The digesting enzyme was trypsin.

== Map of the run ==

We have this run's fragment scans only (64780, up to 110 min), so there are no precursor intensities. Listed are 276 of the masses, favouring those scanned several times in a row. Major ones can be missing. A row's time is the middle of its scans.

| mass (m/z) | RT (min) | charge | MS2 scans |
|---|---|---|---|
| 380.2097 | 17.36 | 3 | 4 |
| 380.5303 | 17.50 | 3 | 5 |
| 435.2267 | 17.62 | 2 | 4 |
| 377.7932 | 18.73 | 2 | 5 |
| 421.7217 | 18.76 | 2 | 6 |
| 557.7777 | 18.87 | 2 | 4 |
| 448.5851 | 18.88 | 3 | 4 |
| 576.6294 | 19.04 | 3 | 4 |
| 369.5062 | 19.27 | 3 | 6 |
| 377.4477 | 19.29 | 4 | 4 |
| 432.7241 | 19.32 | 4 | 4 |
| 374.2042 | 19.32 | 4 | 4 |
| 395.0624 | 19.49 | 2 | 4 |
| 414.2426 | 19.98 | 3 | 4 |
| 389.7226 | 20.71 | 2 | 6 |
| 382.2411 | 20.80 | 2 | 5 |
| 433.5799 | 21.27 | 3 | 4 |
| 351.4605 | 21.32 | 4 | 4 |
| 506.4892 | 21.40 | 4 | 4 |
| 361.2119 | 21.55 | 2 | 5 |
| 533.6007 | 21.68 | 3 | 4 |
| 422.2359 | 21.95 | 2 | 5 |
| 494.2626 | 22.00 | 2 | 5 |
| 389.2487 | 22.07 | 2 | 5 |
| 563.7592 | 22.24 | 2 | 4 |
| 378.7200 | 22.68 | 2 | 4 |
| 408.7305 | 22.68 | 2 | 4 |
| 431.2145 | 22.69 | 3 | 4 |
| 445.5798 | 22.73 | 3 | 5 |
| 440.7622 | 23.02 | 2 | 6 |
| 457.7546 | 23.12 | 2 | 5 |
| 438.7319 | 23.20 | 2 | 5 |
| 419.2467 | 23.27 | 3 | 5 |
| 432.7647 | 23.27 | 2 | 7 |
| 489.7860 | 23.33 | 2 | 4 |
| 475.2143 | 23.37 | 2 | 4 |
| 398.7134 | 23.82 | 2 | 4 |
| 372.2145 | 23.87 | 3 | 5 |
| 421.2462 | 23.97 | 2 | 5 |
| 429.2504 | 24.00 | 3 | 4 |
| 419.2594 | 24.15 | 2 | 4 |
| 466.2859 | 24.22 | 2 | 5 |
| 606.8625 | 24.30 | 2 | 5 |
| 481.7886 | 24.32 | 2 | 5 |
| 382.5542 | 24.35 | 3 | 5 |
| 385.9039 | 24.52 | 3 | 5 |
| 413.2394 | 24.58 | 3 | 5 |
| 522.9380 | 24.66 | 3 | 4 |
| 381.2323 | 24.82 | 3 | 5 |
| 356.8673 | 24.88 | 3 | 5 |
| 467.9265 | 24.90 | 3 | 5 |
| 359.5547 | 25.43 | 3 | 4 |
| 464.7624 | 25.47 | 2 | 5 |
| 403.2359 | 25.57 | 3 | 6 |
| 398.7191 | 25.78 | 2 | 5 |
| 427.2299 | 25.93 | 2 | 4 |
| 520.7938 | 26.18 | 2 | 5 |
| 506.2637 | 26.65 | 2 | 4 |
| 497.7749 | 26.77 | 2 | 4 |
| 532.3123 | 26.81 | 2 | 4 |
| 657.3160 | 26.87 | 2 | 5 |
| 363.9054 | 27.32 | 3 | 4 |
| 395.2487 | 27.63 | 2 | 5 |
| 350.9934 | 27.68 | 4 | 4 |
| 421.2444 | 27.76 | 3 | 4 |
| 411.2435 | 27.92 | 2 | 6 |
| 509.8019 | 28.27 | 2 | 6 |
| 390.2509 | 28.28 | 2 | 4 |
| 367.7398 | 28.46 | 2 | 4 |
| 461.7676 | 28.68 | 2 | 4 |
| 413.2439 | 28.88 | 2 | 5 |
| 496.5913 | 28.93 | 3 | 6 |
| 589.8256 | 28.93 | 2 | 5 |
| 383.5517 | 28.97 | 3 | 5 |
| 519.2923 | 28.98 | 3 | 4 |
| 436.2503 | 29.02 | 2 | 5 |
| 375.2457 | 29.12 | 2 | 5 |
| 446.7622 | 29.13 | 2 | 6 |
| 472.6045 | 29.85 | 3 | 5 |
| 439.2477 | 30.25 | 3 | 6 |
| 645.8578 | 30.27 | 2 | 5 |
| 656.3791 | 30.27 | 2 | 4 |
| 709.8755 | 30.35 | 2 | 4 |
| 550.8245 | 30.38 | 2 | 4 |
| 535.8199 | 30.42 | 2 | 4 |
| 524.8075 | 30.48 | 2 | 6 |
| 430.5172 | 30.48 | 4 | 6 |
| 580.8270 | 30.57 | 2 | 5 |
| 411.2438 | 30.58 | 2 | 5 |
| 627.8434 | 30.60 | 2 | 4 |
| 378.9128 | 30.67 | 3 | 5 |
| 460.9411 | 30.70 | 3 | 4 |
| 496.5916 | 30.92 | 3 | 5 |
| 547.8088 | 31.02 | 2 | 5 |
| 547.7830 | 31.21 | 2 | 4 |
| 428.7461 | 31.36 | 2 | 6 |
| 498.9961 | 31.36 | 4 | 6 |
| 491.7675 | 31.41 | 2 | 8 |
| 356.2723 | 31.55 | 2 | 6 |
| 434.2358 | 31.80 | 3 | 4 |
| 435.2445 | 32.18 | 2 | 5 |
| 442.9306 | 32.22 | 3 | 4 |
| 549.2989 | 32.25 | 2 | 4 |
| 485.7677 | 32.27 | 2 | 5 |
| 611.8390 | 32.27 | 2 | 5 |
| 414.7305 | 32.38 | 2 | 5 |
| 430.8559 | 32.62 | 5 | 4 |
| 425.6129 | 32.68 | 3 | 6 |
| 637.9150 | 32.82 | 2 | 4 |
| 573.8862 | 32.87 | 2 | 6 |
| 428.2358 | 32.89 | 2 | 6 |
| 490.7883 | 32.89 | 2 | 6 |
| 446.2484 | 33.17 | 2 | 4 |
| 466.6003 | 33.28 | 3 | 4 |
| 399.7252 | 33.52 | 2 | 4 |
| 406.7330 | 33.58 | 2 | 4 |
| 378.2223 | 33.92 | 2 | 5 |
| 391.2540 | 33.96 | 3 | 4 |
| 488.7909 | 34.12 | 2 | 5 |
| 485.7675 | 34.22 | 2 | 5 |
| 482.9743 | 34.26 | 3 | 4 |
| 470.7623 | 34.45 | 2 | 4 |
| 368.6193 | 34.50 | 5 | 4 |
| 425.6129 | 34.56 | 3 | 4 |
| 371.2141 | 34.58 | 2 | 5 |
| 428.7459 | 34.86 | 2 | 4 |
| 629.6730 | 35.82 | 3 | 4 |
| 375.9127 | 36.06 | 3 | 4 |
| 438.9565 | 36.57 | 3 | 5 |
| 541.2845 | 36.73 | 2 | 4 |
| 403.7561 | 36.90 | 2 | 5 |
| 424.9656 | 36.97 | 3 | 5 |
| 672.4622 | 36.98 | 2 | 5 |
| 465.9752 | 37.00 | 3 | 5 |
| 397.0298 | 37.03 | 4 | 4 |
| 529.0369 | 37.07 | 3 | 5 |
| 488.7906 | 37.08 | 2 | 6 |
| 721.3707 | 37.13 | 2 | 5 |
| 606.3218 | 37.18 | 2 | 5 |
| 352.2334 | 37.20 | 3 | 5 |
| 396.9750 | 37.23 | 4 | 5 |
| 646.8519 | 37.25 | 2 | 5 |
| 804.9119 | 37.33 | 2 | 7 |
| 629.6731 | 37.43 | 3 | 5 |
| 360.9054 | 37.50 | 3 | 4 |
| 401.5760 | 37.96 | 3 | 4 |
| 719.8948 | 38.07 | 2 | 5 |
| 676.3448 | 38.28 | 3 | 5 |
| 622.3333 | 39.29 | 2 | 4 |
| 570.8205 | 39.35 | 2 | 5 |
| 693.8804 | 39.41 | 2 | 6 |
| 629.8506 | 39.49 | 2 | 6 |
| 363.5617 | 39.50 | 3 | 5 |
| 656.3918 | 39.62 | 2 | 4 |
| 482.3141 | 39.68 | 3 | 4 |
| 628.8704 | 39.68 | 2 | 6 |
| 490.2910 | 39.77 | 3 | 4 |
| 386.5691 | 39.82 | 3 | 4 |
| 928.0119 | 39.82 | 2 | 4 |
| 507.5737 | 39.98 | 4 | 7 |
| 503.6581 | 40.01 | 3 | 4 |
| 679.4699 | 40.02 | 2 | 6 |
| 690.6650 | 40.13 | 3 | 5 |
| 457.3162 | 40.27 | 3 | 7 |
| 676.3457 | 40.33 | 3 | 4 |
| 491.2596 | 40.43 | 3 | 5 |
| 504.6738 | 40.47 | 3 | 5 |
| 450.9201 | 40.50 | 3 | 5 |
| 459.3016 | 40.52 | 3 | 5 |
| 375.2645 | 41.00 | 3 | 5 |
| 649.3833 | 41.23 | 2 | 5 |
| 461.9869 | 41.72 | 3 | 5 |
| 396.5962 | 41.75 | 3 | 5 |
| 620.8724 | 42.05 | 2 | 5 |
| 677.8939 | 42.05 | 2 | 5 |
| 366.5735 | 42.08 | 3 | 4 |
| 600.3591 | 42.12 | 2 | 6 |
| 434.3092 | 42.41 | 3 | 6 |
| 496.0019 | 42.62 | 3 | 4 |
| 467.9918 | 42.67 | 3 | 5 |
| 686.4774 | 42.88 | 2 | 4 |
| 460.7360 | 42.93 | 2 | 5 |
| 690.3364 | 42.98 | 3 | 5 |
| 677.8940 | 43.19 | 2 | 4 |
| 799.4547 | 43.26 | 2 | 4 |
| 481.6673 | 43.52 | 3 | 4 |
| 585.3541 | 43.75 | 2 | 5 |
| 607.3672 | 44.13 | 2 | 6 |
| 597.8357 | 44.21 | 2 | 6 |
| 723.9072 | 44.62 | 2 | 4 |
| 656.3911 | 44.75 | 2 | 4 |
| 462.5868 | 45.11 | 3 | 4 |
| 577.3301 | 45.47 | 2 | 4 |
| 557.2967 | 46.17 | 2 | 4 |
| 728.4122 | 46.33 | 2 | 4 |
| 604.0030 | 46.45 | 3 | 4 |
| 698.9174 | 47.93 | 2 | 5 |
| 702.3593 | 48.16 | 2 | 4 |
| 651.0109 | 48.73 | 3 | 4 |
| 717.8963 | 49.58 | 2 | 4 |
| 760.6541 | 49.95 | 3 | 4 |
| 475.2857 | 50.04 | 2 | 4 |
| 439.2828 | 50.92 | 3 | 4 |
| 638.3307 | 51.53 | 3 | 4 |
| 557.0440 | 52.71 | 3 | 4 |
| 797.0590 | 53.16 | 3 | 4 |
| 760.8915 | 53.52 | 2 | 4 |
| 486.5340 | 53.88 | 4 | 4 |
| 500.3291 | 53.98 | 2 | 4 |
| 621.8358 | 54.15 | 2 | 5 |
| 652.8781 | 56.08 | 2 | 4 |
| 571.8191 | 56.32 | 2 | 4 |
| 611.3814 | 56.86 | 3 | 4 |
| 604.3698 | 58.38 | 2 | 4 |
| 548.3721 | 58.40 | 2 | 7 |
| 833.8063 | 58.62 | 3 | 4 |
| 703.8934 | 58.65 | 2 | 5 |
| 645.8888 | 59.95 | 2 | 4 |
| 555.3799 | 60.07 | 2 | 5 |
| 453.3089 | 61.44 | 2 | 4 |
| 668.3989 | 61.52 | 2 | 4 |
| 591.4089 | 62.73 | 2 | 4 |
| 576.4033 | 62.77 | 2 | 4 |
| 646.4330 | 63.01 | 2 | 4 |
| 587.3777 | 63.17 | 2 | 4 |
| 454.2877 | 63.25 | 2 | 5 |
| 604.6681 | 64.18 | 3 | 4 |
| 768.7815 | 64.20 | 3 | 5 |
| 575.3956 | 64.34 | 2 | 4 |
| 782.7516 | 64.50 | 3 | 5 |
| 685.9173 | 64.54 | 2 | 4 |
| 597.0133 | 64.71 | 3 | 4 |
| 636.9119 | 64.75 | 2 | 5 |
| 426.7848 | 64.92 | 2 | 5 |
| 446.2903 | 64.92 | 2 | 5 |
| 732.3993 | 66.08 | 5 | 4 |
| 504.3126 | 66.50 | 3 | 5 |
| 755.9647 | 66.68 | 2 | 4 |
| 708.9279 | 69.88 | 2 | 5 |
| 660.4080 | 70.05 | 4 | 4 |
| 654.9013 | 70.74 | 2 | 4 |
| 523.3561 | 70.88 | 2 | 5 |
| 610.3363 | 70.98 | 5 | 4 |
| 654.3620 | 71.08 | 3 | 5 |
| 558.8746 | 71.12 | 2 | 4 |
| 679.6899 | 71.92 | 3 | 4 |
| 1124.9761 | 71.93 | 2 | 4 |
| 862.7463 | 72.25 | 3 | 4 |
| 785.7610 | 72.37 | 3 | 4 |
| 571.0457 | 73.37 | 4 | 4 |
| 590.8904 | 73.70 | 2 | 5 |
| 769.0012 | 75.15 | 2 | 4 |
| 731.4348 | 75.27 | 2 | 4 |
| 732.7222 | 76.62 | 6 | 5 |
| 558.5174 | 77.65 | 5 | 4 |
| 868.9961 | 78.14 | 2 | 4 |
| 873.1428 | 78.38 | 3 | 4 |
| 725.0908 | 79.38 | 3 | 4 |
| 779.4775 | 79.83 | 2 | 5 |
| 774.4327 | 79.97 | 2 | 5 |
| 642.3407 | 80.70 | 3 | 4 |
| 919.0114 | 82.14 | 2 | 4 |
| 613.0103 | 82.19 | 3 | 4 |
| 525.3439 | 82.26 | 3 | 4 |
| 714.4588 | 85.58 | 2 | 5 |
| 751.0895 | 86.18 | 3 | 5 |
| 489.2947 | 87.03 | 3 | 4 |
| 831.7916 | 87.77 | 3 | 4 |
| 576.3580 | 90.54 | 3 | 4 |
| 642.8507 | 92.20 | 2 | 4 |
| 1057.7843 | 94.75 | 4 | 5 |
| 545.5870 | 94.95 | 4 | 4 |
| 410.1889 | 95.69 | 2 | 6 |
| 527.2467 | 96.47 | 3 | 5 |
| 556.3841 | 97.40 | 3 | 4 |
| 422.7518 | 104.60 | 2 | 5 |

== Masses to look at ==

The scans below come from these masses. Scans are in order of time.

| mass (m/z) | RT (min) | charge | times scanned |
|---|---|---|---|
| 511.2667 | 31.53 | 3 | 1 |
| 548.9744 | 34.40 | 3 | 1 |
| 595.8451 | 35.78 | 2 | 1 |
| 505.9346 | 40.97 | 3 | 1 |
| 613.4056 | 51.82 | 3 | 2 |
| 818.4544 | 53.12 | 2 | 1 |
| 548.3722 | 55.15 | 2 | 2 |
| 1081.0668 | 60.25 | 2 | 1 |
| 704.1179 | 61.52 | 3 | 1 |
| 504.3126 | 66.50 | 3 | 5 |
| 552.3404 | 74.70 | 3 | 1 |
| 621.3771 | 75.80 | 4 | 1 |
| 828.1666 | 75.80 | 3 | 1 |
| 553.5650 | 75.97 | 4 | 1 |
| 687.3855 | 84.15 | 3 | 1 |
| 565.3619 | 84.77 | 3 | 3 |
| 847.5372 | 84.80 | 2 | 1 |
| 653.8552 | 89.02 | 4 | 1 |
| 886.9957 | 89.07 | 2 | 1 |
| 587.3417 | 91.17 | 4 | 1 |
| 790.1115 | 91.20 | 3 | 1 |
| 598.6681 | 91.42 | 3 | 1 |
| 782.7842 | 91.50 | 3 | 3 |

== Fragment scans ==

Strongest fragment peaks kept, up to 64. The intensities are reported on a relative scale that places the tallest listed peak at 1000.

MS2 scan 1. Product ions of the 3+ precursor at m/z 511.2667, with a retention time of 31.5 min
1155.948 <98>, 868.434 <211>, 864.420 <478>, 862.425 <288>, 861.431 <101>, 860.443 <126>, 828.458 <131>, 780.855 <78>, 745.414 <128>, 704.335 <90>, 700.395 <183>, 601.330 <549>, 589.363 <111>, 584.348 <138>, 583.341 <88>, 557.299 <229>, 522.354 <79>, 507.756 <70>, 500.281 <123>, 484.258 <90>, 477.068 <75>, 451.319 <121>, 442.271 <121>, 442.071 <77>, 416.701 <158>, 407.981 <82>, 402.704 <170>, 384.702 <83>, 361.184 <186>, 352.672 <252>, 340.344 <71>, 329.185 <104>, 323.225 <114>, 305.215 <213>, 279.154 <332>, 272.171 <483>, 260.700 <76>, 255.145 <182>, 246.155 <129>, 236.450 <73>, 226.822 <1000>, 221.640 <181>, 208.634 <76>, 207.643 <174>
Identified fragments:
221.640 → b1++
255.145 → y2-NH3
272.171 → y2
279.154 → b2++
305.215 → cleaved tag
352.672 → b3++
416.701 → b4++
442.271 → b1
500.281 → y4
507.756 → b6-H2O++
557.299 → b2
601.330 → y5
700.395 → y6
704.335 → b3
828.458 → y7
Interpretation: (+304.21)-HDM(+15.99)QVTVEPR (prob. 0.99)

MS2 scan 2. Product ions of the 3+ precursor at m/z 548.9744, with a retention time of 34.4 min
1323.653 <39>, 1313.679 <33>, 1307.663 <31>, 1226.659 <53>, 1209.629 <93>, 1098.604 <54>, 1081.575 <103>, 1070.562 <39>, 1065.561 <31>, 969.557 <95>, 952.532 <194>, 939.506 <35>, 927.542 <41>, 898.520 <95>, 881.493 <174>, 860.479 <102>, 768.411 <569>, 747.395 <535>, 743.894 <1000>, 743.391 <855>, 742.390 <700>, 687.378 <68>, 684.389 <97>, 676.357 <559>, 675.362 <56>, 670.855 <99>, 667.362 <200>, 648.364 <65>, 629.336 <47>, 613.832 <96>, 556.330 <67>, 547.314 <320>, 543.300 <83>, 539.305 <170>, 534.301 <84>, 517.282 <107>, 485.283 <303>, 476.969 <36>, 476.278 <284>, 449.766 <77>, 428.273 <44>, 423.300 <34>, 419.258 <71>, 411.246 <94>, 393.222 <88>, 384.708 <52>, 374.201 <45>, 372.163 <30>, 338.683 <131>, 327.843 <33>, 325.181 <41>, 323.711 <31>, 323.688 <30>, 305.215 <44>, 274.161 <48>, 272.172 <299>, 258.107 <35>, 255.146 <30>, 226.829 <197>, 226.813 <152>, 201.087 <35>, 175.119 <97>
Identified fragments:
175.119 → y1
201.087 → internal AE
255.146 → y2-NH3
258.107 → internal GAE
272.172 → y2
305.215 → cleaved tag
384.708 → y6-NH3++
393.222 → y6++
411.246 → y3-NH3
419.258 → b1
428.273 → y3
449.766 → y7++
476.278 → b2
485.283 → y8++
539.305 → y4-NH3
543.300 → p-NH3+++
547.314 → b3
556.330 → y4
613.832 → y11++
648.364 → a4
667.362 → y5-NH3
676.357 → b4
684.389 → y5
687.378 → b10++
747.395 → b5
768.411 → y6-NH3
860.479 → b6
881.493 → y7-NH3
898.520 → y7
952.532 → y8-NH3
969.557 → y8
1081.575 → y9-NH3
1098.604 → y9
1209.629 → y11-NH3
1226.659 → y11
Interpretation: (+304.21)-NGAEAITQQRPR (prob. 0.99)

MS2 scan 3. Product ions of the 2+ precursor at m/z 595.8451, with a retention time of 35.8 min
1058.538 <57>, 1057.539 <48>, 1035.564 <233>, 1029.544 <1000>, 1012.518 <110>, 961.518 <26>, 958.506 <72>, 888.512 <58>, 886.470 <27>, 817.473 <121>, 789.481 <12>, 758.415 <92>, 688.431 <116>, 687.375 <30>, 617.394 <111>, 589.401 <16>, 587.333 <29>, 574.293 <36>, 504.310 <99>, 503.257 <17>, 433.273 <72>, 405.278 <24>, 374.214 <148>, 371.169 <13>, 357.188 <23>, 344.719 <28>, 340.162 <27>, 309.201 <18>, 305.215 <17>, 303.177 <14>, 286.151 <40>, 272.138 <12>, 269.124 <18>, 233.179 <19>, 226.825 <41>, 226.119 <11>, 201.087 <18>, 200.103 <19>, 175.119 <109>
Identified fragments:
175.119 → y1
286.151 → y2-NH3
303.177 → y2
305.215 → cleaved tag
357.188 → y3-NH3
374.214 → y3
405.278 → a1
433.273 → b1
503.257 → y4
504.310 → b2
574.293 → y5
587.333 → p-NH3++
589.401 → a3
617.394 → b3
687.375 → y6
688.431 → b4
758.415 → y7
789.481 → a5
817.473 → b5
888.512 → b6
Interpretation: (+304.21)-QALAEAQR (prob. 0.99)

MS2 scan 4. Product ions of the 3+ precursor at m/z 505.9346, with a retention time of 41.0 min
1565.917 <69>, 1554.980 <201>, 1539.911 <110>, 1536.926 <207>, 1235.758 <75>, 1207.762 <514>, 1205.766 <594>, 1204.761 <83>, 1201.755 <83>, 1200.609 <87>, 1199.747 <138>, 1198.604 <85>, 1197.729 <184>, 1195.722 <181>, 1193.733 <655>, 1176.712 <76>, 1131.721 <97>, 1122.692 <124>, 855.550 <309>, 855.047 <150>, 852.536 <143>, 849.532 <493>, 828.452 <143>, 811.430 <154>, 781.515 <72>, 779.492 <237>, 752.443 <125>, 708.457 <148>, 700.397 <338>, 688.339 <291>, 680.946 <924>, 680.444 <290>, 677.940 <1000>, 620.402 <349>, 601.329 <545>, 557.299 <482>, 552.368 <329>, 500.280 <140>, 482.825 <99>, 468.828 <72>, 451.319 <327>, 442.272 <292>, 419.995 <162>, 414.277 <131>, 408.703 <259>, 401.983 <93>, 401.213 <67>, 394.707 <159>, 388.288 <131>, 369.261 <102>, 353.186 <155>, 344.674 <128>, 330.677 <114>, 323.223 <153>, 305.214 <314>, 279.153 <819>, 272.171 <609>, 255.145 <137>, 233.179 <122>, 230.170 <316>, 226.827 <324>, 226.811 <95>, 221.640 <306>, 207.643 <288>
Against scan 1, this peptide measures about 16.00 Da lighter. Recurring here: scan 1's b1++, b2, b2++, y2, y4, y5, y6 and y7. Shifted by that mass, divided by the ion's charge: that scan's b3 to 688.339, b3++ to 344.674, b4++ to 408.703.
Identified fragments:
221.640 → b1++
255.145 → y2-NH3
272.171 → y2
279.153 → b2++
305.214 → cleaved tag
344.674 → b3++
401.213 → y3
408.703 → b4++
414.277 → a1
442.272 → b1
500.280 → y4
557.299 → b2
601.329 → y5
688.339 → b3
700.397 → y6
811.430 → y7-NH3
828.452 → y7
Interpretation: (+304.21)-HDMQVTVEPR (prob. 0.99)

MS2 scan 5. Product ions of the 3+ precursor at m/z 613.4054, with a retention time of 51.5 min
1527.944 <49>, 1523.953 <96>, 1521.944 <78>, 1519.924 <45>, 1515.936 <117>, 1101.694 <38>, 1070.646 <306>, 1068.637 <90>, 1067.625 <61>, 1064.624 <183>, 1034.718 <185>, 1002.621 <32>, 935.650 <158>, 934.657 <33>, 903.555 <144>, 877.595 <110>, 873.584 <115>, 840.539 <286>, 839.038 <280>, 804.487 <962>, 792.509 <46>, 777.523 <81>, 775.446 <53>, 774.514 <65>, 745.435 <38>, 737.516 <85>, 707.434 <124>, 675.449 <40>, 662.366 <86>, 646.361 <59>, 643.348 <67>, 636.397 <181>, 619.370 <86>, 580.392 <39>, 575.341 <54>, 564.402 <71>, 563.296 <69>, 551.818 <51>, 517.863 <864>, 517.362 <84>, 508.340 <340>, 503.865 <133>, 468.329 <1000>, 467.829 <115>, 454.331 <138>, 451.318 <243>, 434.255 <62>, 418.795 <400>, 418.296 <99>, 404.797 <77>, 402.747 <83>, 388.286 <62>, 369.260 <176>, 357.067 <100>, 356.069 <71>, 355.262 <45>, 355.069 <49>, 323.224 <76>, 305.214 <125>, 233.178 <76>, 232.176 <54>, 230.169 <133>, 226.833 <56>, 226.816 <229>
Identified fragments:
305.214 → cleaved tag
369.260 → b1++
402.747 → y5++
418.795 → b2++
451.318 → y1
468.329 → b3++
508.340 → y2
517.863 → b4++
619.370 → y3-NH3
636.397 → y3
707.434 → y4
737.516 → b1
804.487 → y5
903.555 → y6
935.650 → b3
1002.621 → y7
1034.718 → b4
1101.694 → y8
Interpretation: (+304.21)-K(+304.21)VVVPAQGK(+304.21) (prob. 0.99)

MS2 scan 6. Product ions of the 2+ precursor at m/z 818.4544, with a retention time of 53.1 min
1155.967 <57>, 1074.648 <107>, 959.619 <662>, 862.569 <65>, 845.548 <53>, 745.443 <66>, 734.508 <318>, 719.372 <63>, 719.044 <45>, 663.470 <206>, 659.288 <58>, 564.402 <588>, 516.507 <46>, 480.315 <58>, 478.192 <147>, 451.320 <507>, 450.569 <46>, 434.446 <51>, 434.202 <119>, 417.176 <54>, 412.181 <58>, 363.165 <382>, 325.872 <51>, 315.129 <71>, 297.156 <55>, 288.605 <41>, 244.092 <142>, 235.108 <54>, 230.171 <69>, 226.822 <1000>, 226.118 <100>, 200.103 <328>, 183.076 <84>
Identified fragments:
183.076 → b2-NH3
200.103 → b2
226.118 → internal PQ
235.108 → internal YA
244.092 → internal QD
297.156 → internal PQA
315.129 → internal AQD
363.165 → b3
412.181 → internal AQDP
417.176 → b4-NH3
434.202 → b4
451.320 → y1
478.192 → internal YAQD
480.315 → y6++
564.402 → y2
663.470 → y3
734.508 → y4
845.548 → y5-NH3
862.569 → y5
959.619 → y6
1074.648 → y7
Interpretation: AQYAQDPQAVLK(+304.21) (prob. 0.99)

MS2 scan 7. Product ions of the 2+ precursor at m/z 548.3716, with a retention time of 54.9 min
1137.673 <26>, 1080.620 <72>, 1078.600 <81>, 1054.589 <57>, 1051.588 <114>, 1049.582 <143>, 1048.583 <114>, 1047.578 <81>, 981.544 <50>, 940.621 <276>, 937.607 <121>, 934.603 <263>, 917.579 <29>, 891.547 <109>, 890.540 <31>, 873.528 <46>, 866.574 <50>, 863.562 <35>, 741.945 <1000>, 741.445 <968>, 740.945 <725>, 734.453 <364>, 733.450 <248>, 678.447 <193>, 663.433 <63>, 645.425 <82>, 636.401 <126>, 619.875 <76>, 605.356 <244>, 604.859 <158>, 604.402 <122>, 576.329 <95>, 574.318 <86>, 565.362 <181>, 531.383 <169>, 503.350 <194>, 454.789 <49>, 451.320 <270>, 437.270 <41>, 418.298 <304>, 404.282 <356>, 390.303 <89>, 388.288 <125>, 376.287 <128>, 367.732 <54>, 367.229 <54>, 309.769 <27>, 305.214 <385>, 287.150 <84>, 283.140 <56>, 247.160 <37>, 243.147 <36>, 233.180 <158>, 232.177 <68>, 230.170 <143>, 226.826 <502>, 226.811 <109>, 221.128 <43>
Identified fragments: no assignments
Interpretation: none found

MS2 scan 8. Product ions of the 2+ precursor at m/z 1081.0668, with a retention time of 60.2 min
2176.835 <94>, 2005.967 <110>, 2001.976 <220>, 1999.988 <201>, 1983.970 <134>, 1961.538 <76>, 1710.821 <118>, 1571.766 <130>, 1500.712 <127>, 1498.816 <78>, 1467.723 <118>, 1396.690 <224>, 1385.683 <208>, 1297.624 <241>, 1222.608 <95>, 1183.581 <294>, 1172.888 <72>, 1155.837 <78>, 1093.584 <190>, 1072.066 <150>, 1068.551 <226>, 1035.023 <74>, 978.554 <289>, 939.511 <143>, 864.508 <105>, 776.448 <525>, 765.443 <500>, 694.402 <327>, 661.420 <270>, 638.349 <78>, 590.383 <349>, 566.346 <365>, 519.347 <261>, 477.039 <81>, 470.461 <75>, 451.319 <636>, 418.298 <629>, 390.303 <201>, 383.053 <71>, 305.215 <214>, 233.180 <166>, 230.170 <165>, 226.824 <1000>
Identified fragments:
305.215 → cleaved tag
390.303 → a1
418.298 → b1
451.319 → y1
519.347 → b2
566.346 → y2
590.383 → b3
661.420 → b4
694.402 → y3
765.443 → y4
776.448 → b5
864.508 → y5
939.511 → b6
978.554 → y6
1068.551 → b7
1072.066 → p-H2O++
1093.584 → y7
1183.581 → b8
1297.624 → b9
1385.683 → y9
1396.690 → b10
1467.723 → b11
1500.712 → y10
1571.766 → y11
1710.821 → b13
Interpretation: (+304.21)-LTAADYEDNVAQDK(+304.21) (prob. 0.99)

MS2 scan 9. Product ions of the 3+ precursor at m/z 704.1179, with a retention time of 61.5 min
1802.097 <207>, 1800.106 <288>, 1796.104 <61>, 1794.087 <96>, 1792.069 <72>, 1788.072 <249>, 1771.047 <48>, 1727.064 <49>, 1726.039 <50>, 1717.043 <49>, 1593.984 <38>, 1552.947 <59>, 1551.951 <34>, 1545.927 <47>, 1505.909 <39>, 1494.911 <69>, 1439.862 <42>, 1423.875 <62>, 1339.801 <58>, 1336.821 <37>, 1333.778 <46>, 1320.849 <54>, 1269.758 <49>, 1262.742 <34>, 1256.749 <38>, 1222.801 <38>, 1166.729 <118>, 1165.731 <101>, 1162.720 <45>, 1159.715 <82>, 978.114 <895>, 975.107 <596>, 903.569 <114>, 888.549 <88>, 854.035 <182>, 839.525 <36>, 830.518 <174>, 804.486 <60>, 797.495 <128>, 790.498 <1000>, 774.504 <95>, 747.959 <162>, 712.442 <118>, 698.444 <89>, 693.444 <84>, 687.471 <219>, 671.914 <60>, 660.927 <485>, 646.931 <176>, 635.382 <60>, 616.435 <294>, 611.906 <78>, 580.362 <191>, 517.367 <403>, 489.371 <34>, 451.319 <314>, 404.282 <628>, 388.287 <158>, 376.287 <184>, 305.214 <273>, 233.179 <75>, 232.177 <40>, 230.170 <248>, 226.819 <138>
Identified fragments:
305.214 → cleaved tag
376.287 → a1
404.282 → b1
451.319 → y1
489.371 → a2
517.367 → b2
580.362 → y2
611.906 → y5++
616.435 → b3
660.927 → b7++
687.471 → b4
693.444 → y3
698.444 → p-NH3+++
712.442 → y7++
747.959 → y8++
774.504 → b5
790.498 → y4
797.495 → y9++
830.518 → b10++
854.035 → y10++
888.549 → b6
1222.801 → y5
1320.849 → b7
1423.875 → y7
1494.911 → y8
1593.984 → y9
Interpretation: (+304.21)-VIVASNK(+304.21)PLEK(+304.21) (prob. 0.99)

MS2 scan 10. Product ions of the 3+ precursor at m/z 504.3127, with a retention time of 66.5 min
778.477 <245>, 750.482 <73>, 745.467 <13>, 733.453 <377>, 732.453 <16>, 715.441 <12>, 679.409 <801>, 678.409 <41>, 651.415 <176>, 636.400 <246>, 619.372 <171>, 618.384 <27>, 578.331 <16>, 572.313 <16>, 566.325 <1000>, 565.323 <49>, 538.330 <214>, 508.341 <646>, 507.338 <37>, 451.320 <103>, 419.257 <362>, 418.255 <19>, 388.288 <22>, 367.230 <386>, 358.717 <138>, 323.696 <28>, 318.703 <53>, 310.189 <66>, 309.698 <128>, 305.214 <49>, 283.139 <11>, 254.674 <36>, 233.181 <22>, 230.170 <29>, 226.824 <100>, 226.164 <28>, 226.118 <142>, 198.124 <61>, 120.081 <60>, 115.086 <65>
Identified fragments:
120.081 → imm(F)
198.124 → internal PQ-CO
226.118 → internal PQ
226.164 → y1++
254.674 → y2++
283.139 → internal PQG
305.214 → cleaved tag
310.189 → y3-NH3++
318.703 → y3++
358.717 → y4-NH3++
367.230 → y4++
419.257 → b1
451.320 → y1
508.341 → y2
538.330 → a2
566.325 → b2
618.384 → y3-H2O
619.372 → y3-NH3
636.400 → y3
651.415 → a3
679.409 → b3
715.441 → y4-H2O
733.453 → y4
750.482 → a4
778.477 → b4
Interpretation: (+304.21)-NFLVPQGK(+304.21) (prob. 0.99)

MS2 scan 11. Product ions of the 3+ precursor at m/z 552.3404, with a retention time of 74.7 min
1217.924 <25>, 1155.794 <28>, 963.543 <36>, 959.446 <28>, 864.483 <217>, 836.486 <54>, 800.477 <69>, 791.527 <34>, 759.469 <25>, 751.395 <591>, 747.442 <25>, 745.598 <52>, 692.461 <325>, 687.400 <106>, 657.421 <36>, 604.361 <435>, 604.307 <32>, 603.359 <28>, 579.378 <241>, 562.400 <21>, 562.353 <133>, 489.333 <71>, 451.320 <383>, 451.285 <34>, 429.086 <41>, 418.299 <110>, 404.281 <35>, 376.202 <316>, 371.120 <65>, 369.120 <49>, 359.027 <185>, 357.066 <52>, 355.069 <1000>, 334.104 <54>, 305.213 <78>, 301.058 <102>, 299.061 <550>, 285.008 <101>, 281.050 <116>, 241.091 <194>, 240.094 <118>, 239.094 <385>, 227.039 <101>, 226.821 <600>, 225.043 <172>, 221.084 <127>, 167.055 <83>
Identified fragments:
305.213 → cleaved tag
334.104 → internal ADM(+15.99)
418.299 → b1
451.320 → y1
489.333 → b2
562.353 → y2-NH3
579.378 → y2
604.361 → b3
687.400 → b4-CH4SO
692.461 → y3
751.395 → b4
791.527 → y4
800.477 → b5-CH4SO
836.486 → a5
864.483 → b5
963.543 → b6
Interpretation: (+304.21)-LADM(+15.99)LVLQK(+304.21) (prob. 0.99)

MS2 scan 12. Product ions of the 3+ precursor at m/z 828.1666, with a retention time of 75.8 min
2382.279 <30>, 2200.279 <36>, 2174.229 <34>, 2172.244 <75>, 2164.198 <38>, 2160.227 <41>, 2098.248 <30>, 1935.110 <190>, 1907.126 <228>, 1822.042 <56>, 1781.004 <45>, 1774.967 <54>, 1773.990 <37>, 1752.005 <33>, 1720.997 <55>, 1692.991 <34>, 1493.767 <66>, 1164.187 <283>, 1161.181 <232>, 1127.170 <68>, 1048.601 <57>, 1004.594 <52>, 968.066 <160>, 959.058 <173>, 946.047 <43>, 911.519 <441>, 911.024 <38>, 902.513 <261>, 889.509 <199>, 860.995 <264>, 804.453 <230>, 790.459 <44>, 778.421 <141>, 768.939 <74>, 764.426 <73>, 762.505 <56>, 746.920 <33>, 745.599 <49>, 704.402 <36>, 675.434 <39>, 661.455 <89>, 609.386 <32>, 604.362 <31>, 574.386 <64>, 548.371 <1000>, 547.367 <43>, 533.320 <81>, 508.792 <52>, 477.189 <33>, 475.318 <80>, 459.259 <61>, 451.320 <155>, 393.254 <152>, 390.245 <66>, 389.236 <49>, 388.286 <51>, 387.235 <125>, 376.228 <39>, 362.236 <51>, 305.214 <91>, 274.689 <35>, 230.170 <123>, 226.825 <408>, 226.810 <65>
Identified fragments:
274.689 → y2++
305.214 → cleaved tag
362.236 → b1
451.320 → y1
475.318 → b2
533.320 → b7++
548.371 → y2
574.386 → b3
661.455 → y3
675.434 → b4
762.505 → y4
768.939 → b12++
804.453 → b13++
860.995 → b14++
902.513 → b15-H2O++
911.519 → b15++
946.047 → y15-H2O++
959.058 → b16-H2O++
968.066 → b16++
1004.594 → y16++
1048.601 → b7-NH3
1692.991 → a14
1720.997 → b14
1822.042 → b15
1907.126 → a16
1935.110 → b16
Interpretation: (+304.21)-GIVTFSRPTTATAITIPK(+304.21) (prob. 0.99)

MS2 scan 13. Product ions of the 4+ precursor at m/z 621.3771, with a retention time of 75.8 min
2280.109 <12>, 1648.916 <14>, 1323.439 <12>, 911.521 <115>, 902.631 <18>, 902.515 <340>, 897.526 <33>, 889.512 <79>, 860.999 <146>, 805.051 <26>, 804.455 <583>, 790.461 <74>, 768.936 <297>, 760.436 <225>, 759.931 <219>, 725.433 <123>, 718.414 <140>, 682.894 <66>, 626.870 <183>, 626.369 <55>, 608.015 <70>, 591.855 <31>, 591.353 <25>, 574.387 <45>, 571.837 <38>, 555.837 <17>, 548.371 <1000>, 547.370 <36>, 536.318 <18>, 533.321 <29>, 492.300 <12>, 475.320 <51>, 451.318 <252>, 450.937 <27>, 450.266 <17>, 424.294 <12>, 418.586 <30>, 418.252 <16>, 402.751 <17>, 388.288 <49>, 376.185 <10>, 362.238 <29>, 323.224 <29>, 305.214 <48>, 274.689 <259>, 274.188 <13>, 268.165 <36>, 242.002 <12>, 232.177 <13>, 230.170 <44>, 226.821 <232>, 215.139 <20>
The same neutral mass as scan 12, in a different charge state and at about the same time. Recurring here: scan 12's b7++, b12++, b13++, b14++, b15++, y1, y2 and y2++.
Identified fragments:
215.139 → internal IT
274.689 → y2++
305.214 → cleaved tag
362.238 → b1
451.318 → y1
475.320 → b2
533.321 → b7++
548.371 → y2
574.387 → b3
682.894 → b10++
718.414 → b11++
759.931 → b12-H2O++
760.436 → b12-H2O++ 13C
768.936 → b12++
804.455 → b13++
860.999 → b14++
902.515 → b15-H2O++
911.521 → b15++
Interpretation: (+304.21)-GIVTFSRPTTATAITIPK(+304.21) (prob. 0.99)

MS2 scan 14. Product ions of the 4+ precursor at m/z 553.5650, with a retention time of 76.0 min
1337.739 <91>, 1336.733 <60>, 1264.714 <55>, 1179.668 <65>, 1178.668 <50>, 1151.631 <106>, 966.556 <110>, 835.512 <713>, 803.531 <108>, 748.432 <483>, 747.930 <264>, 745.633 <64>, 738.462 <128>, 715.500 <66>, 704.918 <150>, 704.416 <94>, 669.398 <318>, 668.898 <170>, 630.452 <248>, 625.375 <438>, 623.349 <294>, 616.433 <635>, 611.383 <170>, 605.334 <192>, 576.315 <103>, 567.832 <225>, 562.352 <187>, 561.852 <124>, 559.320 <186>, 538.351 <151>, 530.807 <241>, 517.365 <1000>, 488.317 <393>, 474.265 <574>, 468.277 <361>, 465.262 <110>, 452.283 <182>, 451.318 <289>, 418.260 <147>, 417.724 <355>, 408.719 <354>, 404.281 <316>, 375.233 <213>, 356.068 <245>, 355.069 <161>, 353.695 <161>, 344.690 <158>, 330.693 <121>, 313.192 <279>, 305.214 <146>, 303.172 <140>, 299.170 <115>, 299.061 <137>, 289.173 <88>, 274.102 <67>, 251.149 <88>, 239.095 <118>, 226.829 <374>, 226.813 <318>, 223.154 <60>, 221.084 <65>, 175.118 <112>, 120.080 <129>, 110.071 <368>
Identified fragments:
110.071 → imm(H)
175.118 → y1
223.154 → internal LH-CO
251.149 → internal LH
299.170 → internal LGQ
303.172 → b2++
305.214 → cleaved tag
313.192 → y5++
344.690 → b3-H2O++
353.695 → b3++
375.233 → y3
408.719 → b4-H2O++
417.724 → b4++
418.260 → y7++
465.262 → b5-H2O++
468.277 → b1
474.265 → b5++
488.317 → y4
530.807 → b6++
559.320 → b7++
576.315 → y10++
605.334 → b2
623.349 → b8++
625.375 → y5
738.462 → y6
835.512 → y7
966.556 → y8
1151.631 → y10
1264.714 → y11
Interpretation: (+304.21)-YHTQLLGQMPLHISLR (prob. 0.99)

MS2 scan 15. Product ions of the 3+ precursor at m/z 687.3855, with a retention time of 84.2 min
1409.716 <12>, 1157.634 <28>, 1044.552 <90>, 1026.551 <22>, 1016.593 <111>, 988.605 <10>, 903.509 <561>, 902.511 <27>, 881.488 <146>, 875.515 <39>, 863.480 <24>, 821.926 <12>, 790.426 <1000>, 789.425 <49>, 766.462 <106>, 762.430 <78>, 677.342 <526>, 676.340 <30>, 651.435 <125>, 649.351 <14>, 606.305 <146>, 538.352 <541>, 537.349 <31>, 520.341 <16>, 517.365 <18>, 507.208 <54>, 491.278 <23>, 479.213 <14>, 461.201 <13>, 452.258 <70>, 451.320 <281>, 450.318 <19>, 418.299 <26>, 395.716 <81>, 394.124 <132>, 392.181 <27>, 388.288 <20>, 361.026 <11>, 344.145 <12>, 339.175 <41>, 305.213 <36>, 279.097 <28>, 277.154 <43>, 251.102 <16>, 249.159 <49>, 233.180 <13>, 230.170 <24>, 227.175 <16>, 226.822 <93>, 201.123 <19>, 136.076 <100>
Identified fragments:
136.076 → imm(Y)
201.123 → internal LS
227.175 → internal LI
249.159 → internal IY-CO
251.102 → internal YD-CO
277.154 → internal IY
279.097 → internal YD
305.213 → cleaved tag
344.145 → internal DDL
392.181 → internal IYD
394.124 → internal YDD
451.320 → y1
491.278 → b2
507.208 → internal IYDD
520.341 → y2-H2O
538.352 → y2
606.305 → b3
649.351 → a4
651.435 → y3
677.342 → b4
762.430 → a5
766.462 → y4
790.426 → b5
863.480 → y5-H2O
875.515 → a6
881.488 → y5
903.509 → b6
988.605 → a7
1016.593 → b7
1026.551 → y6-H2O
1044.552 → y6
1157.634 → y7
1409.716 → b10
Interpretation: (+304.21)-GEDALIIYDDLSK(+304.21) (prob. 0.99)

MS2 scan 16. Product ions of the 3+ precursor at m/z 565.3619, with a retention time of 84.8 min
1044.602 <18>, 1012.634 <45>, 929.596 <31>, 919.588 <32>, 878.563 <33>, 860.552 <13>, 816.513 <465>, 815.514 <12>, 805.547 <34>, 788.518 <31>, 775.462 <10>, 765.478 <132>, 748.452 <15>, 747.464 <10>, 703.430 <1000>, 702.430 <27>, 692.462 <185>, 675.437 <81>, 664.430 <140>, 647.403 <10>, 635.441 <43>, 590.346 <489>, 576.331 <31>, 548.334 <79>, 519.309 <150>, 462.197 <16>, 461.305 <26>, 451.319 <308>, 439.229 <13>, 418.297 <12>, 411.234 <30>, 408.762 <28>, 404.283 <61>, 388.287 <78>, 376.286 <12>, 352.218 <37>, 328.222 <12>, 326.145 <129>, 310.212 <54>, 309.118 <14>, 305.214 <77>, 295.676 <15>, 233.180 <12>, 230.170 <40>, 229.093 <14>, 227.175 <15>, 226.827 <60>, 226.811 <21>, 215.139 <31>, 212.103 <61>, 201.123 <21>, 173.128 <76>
Identified fragments:
173.128 → internal TV-CO
201.123 → internal TV
215.139 → internal LT
227.175 → internal LL
305.214 → cleaved tag
310.212 → internal LLT-H2O
328.222 → internal LLT
376.286 → a1
404.283 → b1
451.319 → y1
519.309 → b2
548.334 → y2-NH3
590.346 → b3
647.403 → y3-NH3
664.430 → y3
675.437 → a4
703.430 → b4
747.464 → y4-H2O
748.452 → y4-NH3
765.478 → y4
788.518 → a5
816.513 → b5
860.552 → y5-H2O
878.563 → y5
929.596 → b6
1012.634 → b7-H2O
Interpretation: (+304.21)-VDALLLTVNK(+304.21) (prob. 0.99)

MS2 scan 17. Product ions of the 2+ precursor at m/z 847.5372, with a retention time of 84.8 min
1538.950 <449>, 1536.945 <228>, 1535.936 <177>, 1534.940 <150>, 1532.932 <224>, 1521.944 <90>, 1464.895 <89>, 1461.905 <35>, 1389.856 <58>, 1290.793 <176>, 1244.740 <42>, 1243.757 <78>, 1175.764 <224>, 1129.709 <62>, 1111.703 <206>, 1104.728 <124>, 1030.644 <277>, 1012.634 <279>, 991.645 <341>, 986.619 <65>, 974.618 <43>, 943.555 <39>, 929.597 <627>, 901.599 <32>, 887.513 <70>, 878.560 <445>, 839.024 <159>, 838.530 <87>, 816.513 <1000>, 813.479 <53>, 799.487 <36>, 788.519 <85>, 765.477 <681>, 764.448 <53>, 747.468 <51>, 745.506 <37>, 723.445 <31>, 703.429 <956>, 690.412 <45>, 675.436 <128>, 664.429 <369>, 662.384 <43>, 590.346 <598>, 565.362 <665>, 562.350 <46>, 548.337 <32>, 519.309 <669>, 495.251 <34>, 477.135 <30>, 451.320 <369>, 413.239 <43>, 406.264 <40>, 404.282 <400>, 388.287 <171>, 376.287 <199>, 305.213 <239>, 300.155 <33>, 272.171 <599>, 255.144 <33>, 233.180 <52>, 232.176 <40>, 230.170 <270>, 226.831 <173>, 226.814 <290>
The same neutral mass as scan 16, at another charge and at about the same time. The peaks in common include that scan's b3, b4, b5, b6, y1, y3, y4 and y5.
Identified fragments:
300.155 → internal DAL
305.213 → cleaved tag
376.287 → a1
404.282 → b1
413.239 → internal DALL
451.320 → y1
519.309 → b2
548.337 → y2-NH3
562.350 → a3
565.362 → y2
590.346 → b3
664.429 → y3
675.436 → a4
703.429 → b4
747.468 → y4-H2O
765.477 → y4
788.519 → a5
816.513 → b5
838.530 → p-H2O++
839.024 → p-NH3++
878.560 → y5
901.599 → a6
929.597 → b6
974.618 → y6-NH3
991.645 → y6
1012.634 → b7-H2O
1030.644 → b7
1104.728 → y7
1111.703 → b8-H2O
1129.709 → b8
1175.764 → y8
1243.757 → b9
1290.793 → y9
Interpretation: (+304.21)-VDALLLTVNK(+304.21) (prob. 0.99)

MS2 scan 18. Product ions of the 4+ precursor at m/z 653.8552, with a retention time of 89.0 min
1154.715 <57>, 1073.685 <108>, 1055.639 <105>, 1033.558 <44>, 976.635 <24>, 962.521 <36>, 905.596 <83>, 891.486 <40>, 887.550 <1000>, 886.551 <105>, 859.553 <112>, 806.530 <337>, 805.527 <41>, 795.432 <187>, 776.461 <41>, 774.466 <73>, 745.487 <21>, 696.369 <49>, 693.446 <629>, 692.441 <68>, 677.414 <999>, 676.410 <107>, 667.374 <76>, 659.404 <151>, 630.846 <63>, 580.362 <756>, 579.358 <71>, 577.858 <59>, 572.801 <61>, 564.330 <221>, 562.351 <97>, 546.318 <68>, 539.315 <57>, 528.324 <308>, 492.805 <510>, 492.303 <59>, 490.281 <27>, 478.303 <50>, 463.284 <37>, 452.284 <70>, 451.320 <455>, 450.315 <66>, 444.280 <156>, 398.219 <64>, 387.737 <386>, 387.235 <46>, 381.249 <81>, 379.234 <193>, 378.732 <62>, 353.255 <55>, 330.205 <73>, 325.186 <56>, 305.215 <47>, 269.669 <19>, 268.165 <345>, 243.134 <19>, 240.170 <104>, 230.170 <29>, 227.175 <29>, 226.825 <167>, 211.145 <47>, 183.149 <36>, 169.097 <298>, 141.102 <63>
Identified fragments:
305.215 → cleaved tag
452.284 → b1
539.315 → b2
572.801 → y8-NH3++
630.846 → y9++
667.374 → b3
696.369 → y10++
776.461 → y4
795.432 → b4
891.486 → y5
962.521 → y6
1033.558 → y7
Interpretation: (+304.21)-FSQQIAELMVQAADSTK(+304.21)H (prob. 0.90)
Probably co-isolated: (+304.21)-SATLPLPAVILEK(+304.21) (3+, m/z 654.08): y1 451.320, b2 463.284, b3 564.330, y2 580.362, b4 677.414, y3 693.446, b5 774.466, y4 806.530, b6 887.550, y5 905.596, y6 976.635, b8 1055.639, y7 1073.685, b9 1154.715

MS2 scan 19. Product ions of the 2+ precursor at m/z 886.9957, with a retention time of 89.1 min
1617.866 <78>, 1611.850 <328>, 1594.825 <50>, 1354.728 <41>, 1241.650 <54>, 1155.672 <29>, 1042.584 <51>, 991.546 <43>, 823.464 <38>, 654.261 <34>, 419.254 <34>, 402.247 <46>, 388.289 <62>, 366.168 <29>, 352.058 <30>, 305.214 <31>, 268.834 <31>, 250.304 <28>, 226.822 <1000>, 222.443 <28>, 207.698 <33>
Identified fragments:
305.214 → cleaved tag
402.247 → y3
419.254 → b1
991.546 → y8
1042.584 → b6
1155.672 → b7
1241.650 → y10
1354.728 → y11
Interpretation: (+304.21)-NLSYFLISELNR (prob. 0.90)

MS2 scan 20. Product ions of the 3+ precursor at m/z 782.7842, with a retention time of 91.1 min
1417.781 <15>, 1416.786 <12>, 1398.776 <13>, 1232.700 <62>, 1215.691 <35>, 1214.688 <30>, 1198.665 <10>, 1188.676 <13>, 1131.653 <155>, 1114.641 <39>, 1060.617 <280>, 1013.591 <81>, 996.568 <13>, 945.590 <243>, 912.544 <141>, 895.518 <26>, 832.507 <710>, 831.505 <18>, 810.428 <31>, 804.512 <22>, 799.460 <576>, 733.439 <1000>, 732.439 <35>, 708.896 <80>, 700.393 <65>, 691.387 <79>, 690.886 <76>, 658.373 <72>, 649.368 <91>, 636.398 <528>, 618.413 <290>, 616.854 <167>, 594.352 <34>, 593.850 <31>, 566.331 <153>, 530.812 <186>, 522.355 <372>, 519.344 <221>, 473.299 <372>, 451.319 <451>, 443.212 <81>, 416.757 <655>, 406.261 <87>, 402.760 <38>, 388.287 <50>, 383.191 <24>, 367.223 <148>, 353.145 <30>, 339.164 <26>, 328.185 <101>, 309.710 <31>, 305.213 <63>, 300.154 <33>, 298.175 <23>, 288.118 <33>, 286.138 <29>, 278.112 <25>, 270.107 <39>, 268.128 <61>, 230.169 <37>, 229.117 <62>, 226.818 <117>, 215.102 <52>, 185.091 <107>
Identified fragments:
215.102 → internal VD
229.117 → internal LD
270.107 → internal DAT-H2O
278.112 → internal YN
288.118 → internal DAT
300.154 → internal LDA
305.213 → cleaved tag
328.185 → internal IVD
406.261 → b1
443.212 → internal DVLD
451.319 → y1
519.344 → b2
522.355 → y2
618.413 → b3
636.398 → y3
733.439 → b4
799.460 → y4
804.512 → a5
832.507 → b5
895.518 → y5-NH3
912.544 → y5
945.590 → b6
996.568 → y6-NH3
1013.591 → y6
1060.617 → b7
1114.641 → y7
1131.653 → b8
1198.665 → y8-NH3
1214.688 → b9-H2O
1215.691 → y8
1232.700 → b9
1416.786 → b11-H2O
1417.781 → b11-H2O 13C
Interpretation: (+304.21)-TIVDVLDATTTLYNAK(+304.21) (prob. 0.99)

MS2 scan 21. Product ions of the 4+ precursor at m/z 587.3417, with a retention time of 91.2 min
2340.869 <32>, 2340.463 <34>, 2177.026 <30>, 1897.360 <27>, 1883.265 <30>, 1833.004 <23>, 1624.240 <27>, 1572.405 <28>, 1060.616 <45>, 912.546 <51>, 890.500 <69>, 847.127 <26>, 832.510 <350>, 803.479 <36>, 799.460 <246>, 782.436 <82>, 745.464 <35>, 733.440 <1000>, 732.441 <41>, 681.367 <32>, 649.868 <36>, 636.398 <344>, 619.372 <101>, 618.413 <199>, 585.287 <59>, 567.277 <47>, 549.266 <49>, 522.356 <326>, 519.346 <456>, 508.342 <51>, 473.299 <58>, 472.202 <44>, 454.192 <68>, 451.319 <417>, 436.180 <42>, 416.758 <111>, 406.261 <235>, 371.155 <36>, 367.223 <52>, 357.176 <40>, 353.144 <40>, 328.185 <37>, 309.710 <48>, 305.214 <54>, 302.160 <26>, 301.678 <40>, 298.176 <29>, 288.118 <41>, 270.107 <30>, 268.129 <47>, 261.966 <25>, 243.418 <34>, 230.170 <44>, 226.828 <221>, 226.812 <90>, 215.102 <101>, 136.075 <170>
The same neutral mass as scan 20, at another charge and at about the same time. The peaks in common include scan 20's b4, b5, b7, y1, y2, y3, y4 and y5.
Identified fragments:
136.075 → imm(Y)
215.102 → internal VD
270.107 → internal DAT-H2O
288.118 → internal DAT
305.214 → cleaved tag
328.185 → internal IVD
406.261 → b1
451.319 → y1
519.346 → b2
522.356 → y2
618.413 → b3
619.372 → y3-NH3
636.398 → y3
733.440 → b4
782.436 → y4-NH3
799.460 → y4
832.510 → b5
912.546 → y5
1060.616 → b7
Interpretation: (+304.21)-TIVDVLDATTTLYNAK(+304.21) (prob. 0.99)

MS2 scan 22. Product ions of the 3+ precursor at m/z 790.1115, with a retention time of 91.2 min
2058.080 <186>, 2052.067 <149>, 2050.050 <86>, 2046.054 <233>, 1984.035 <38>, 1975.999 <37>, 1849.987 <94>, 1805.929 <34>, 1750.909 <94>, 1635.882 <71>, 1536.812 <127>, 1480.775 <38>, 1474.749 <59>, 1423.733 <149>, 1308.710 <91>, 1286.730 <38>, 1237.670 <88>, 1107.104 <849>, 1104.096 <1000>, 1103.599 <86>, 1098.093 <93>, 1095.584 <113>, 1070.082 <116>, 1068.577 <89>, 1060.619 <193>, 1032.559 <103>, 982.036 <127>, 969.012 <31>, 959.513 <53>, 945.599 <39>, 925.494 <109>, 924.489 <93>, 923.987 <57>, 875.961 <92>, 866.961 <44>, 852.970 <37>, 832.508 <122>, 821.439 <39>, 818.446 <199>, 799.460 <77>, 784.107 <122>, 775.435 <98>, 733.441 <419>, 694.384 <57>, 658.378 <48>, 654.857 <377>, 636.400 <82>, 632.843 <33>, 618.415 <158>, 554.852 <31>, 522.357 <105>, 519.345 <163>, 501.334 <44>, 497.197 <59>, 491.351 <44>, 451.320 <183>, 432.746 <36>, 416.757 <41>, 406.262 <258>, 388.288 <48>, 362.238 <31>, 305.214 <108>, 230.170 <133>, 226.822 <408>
Identified fragments: no assignments
Interpretation: unidentified

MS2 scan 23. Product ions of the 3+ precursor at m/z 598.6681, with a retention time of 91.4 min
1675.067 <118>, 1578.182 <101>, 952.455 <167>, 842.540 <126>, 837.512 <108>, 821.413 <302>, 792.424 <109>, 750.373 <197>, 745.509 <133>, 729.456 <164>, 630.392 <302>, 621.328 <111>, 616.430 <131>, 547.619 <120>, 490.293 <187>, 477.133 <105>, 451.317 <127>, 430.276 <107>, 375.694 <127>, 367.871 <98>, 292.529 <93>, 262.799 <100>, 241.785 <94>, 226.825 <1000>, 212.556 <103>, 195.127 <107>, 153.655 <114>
Identified fragments:
430.276 → y4
490.293 → b2
621.328 → b3
630.392 → y6
729.456 → y7
750.373 → b4
821.413 → b5
842.540 → y8
952.455 → b6
Interpretation: (+304.21)-ANMEAMLVSLAIAR (prob. 0.99)

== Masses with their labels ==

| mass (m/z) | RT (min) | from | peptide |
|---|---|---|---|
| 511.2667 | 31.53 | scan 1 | (+304.21)-HDM(+15.99)QVTVEPR |
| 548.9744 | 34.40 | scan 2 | (+304.21)-NGAEAITQQRPR |
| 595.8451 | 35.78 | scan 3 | (+304.21)-QALAEAQR |
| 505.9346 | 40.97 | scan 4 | (+304.21)-HDMQVTVEPR |
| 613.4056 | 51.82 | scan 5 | (+304.21)-K(+304.21)VVVPAQGK(+304.21) |
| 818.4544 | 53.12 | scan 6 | AQYAQDPQAVLK(+304.21) |
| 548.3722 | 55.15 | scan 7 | not assigned |
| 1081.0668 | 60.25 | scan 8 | (+304.21)-LTAADYEDNVAQDK(+304.21) |
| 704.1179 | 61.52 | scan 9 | (+304.21)-VIVASNK(+304.21)PLEK(+304.21) |
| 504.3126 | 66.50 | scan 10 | (+304.21)-NFLVPQGK(+304.21) |
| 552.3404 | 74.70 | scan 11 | (+304.21)-LADM(+15.99)LVLQK(+304.21) |
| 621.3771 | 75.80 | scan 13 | (+304.21)-GIVTFSRPTTATAITIPK(+304.21) |
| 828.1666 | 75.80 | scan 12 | (+304.21)-GIVTFSRPTTATAITIPK(+304.21) |
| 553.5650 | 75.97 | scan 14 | (+304.21)-YHTQLLGQMPLHISLR |
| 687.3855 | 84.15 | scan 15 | (+304.21)-GEDALIIYDDLSK(+304.21) |
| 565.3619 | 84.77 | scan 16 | (+304.21)-VDALLLTVNK(+304.21) |
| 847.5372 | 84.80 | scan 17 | (+304.21)-VDALLLTVNK(+304.21) |
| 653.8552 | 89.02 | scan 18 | (+304.21)-FSQQIAELMVQAADSTK(+304.21)H |
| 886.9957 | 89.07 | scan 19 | (+304.21)-NLSYFLISELNR |
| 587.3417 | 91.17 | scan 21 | (+304.21)-TIVDVLDATTTLYNAK(+304.21) |
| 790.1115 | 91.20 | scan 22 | not assigned |
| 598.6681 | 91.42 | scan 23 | (+304.21)-ANMEAMLVSLAIAR |
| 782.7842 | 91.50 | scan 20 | (+304.21)-TIVDVLDATTTLYNAK(+304.21) |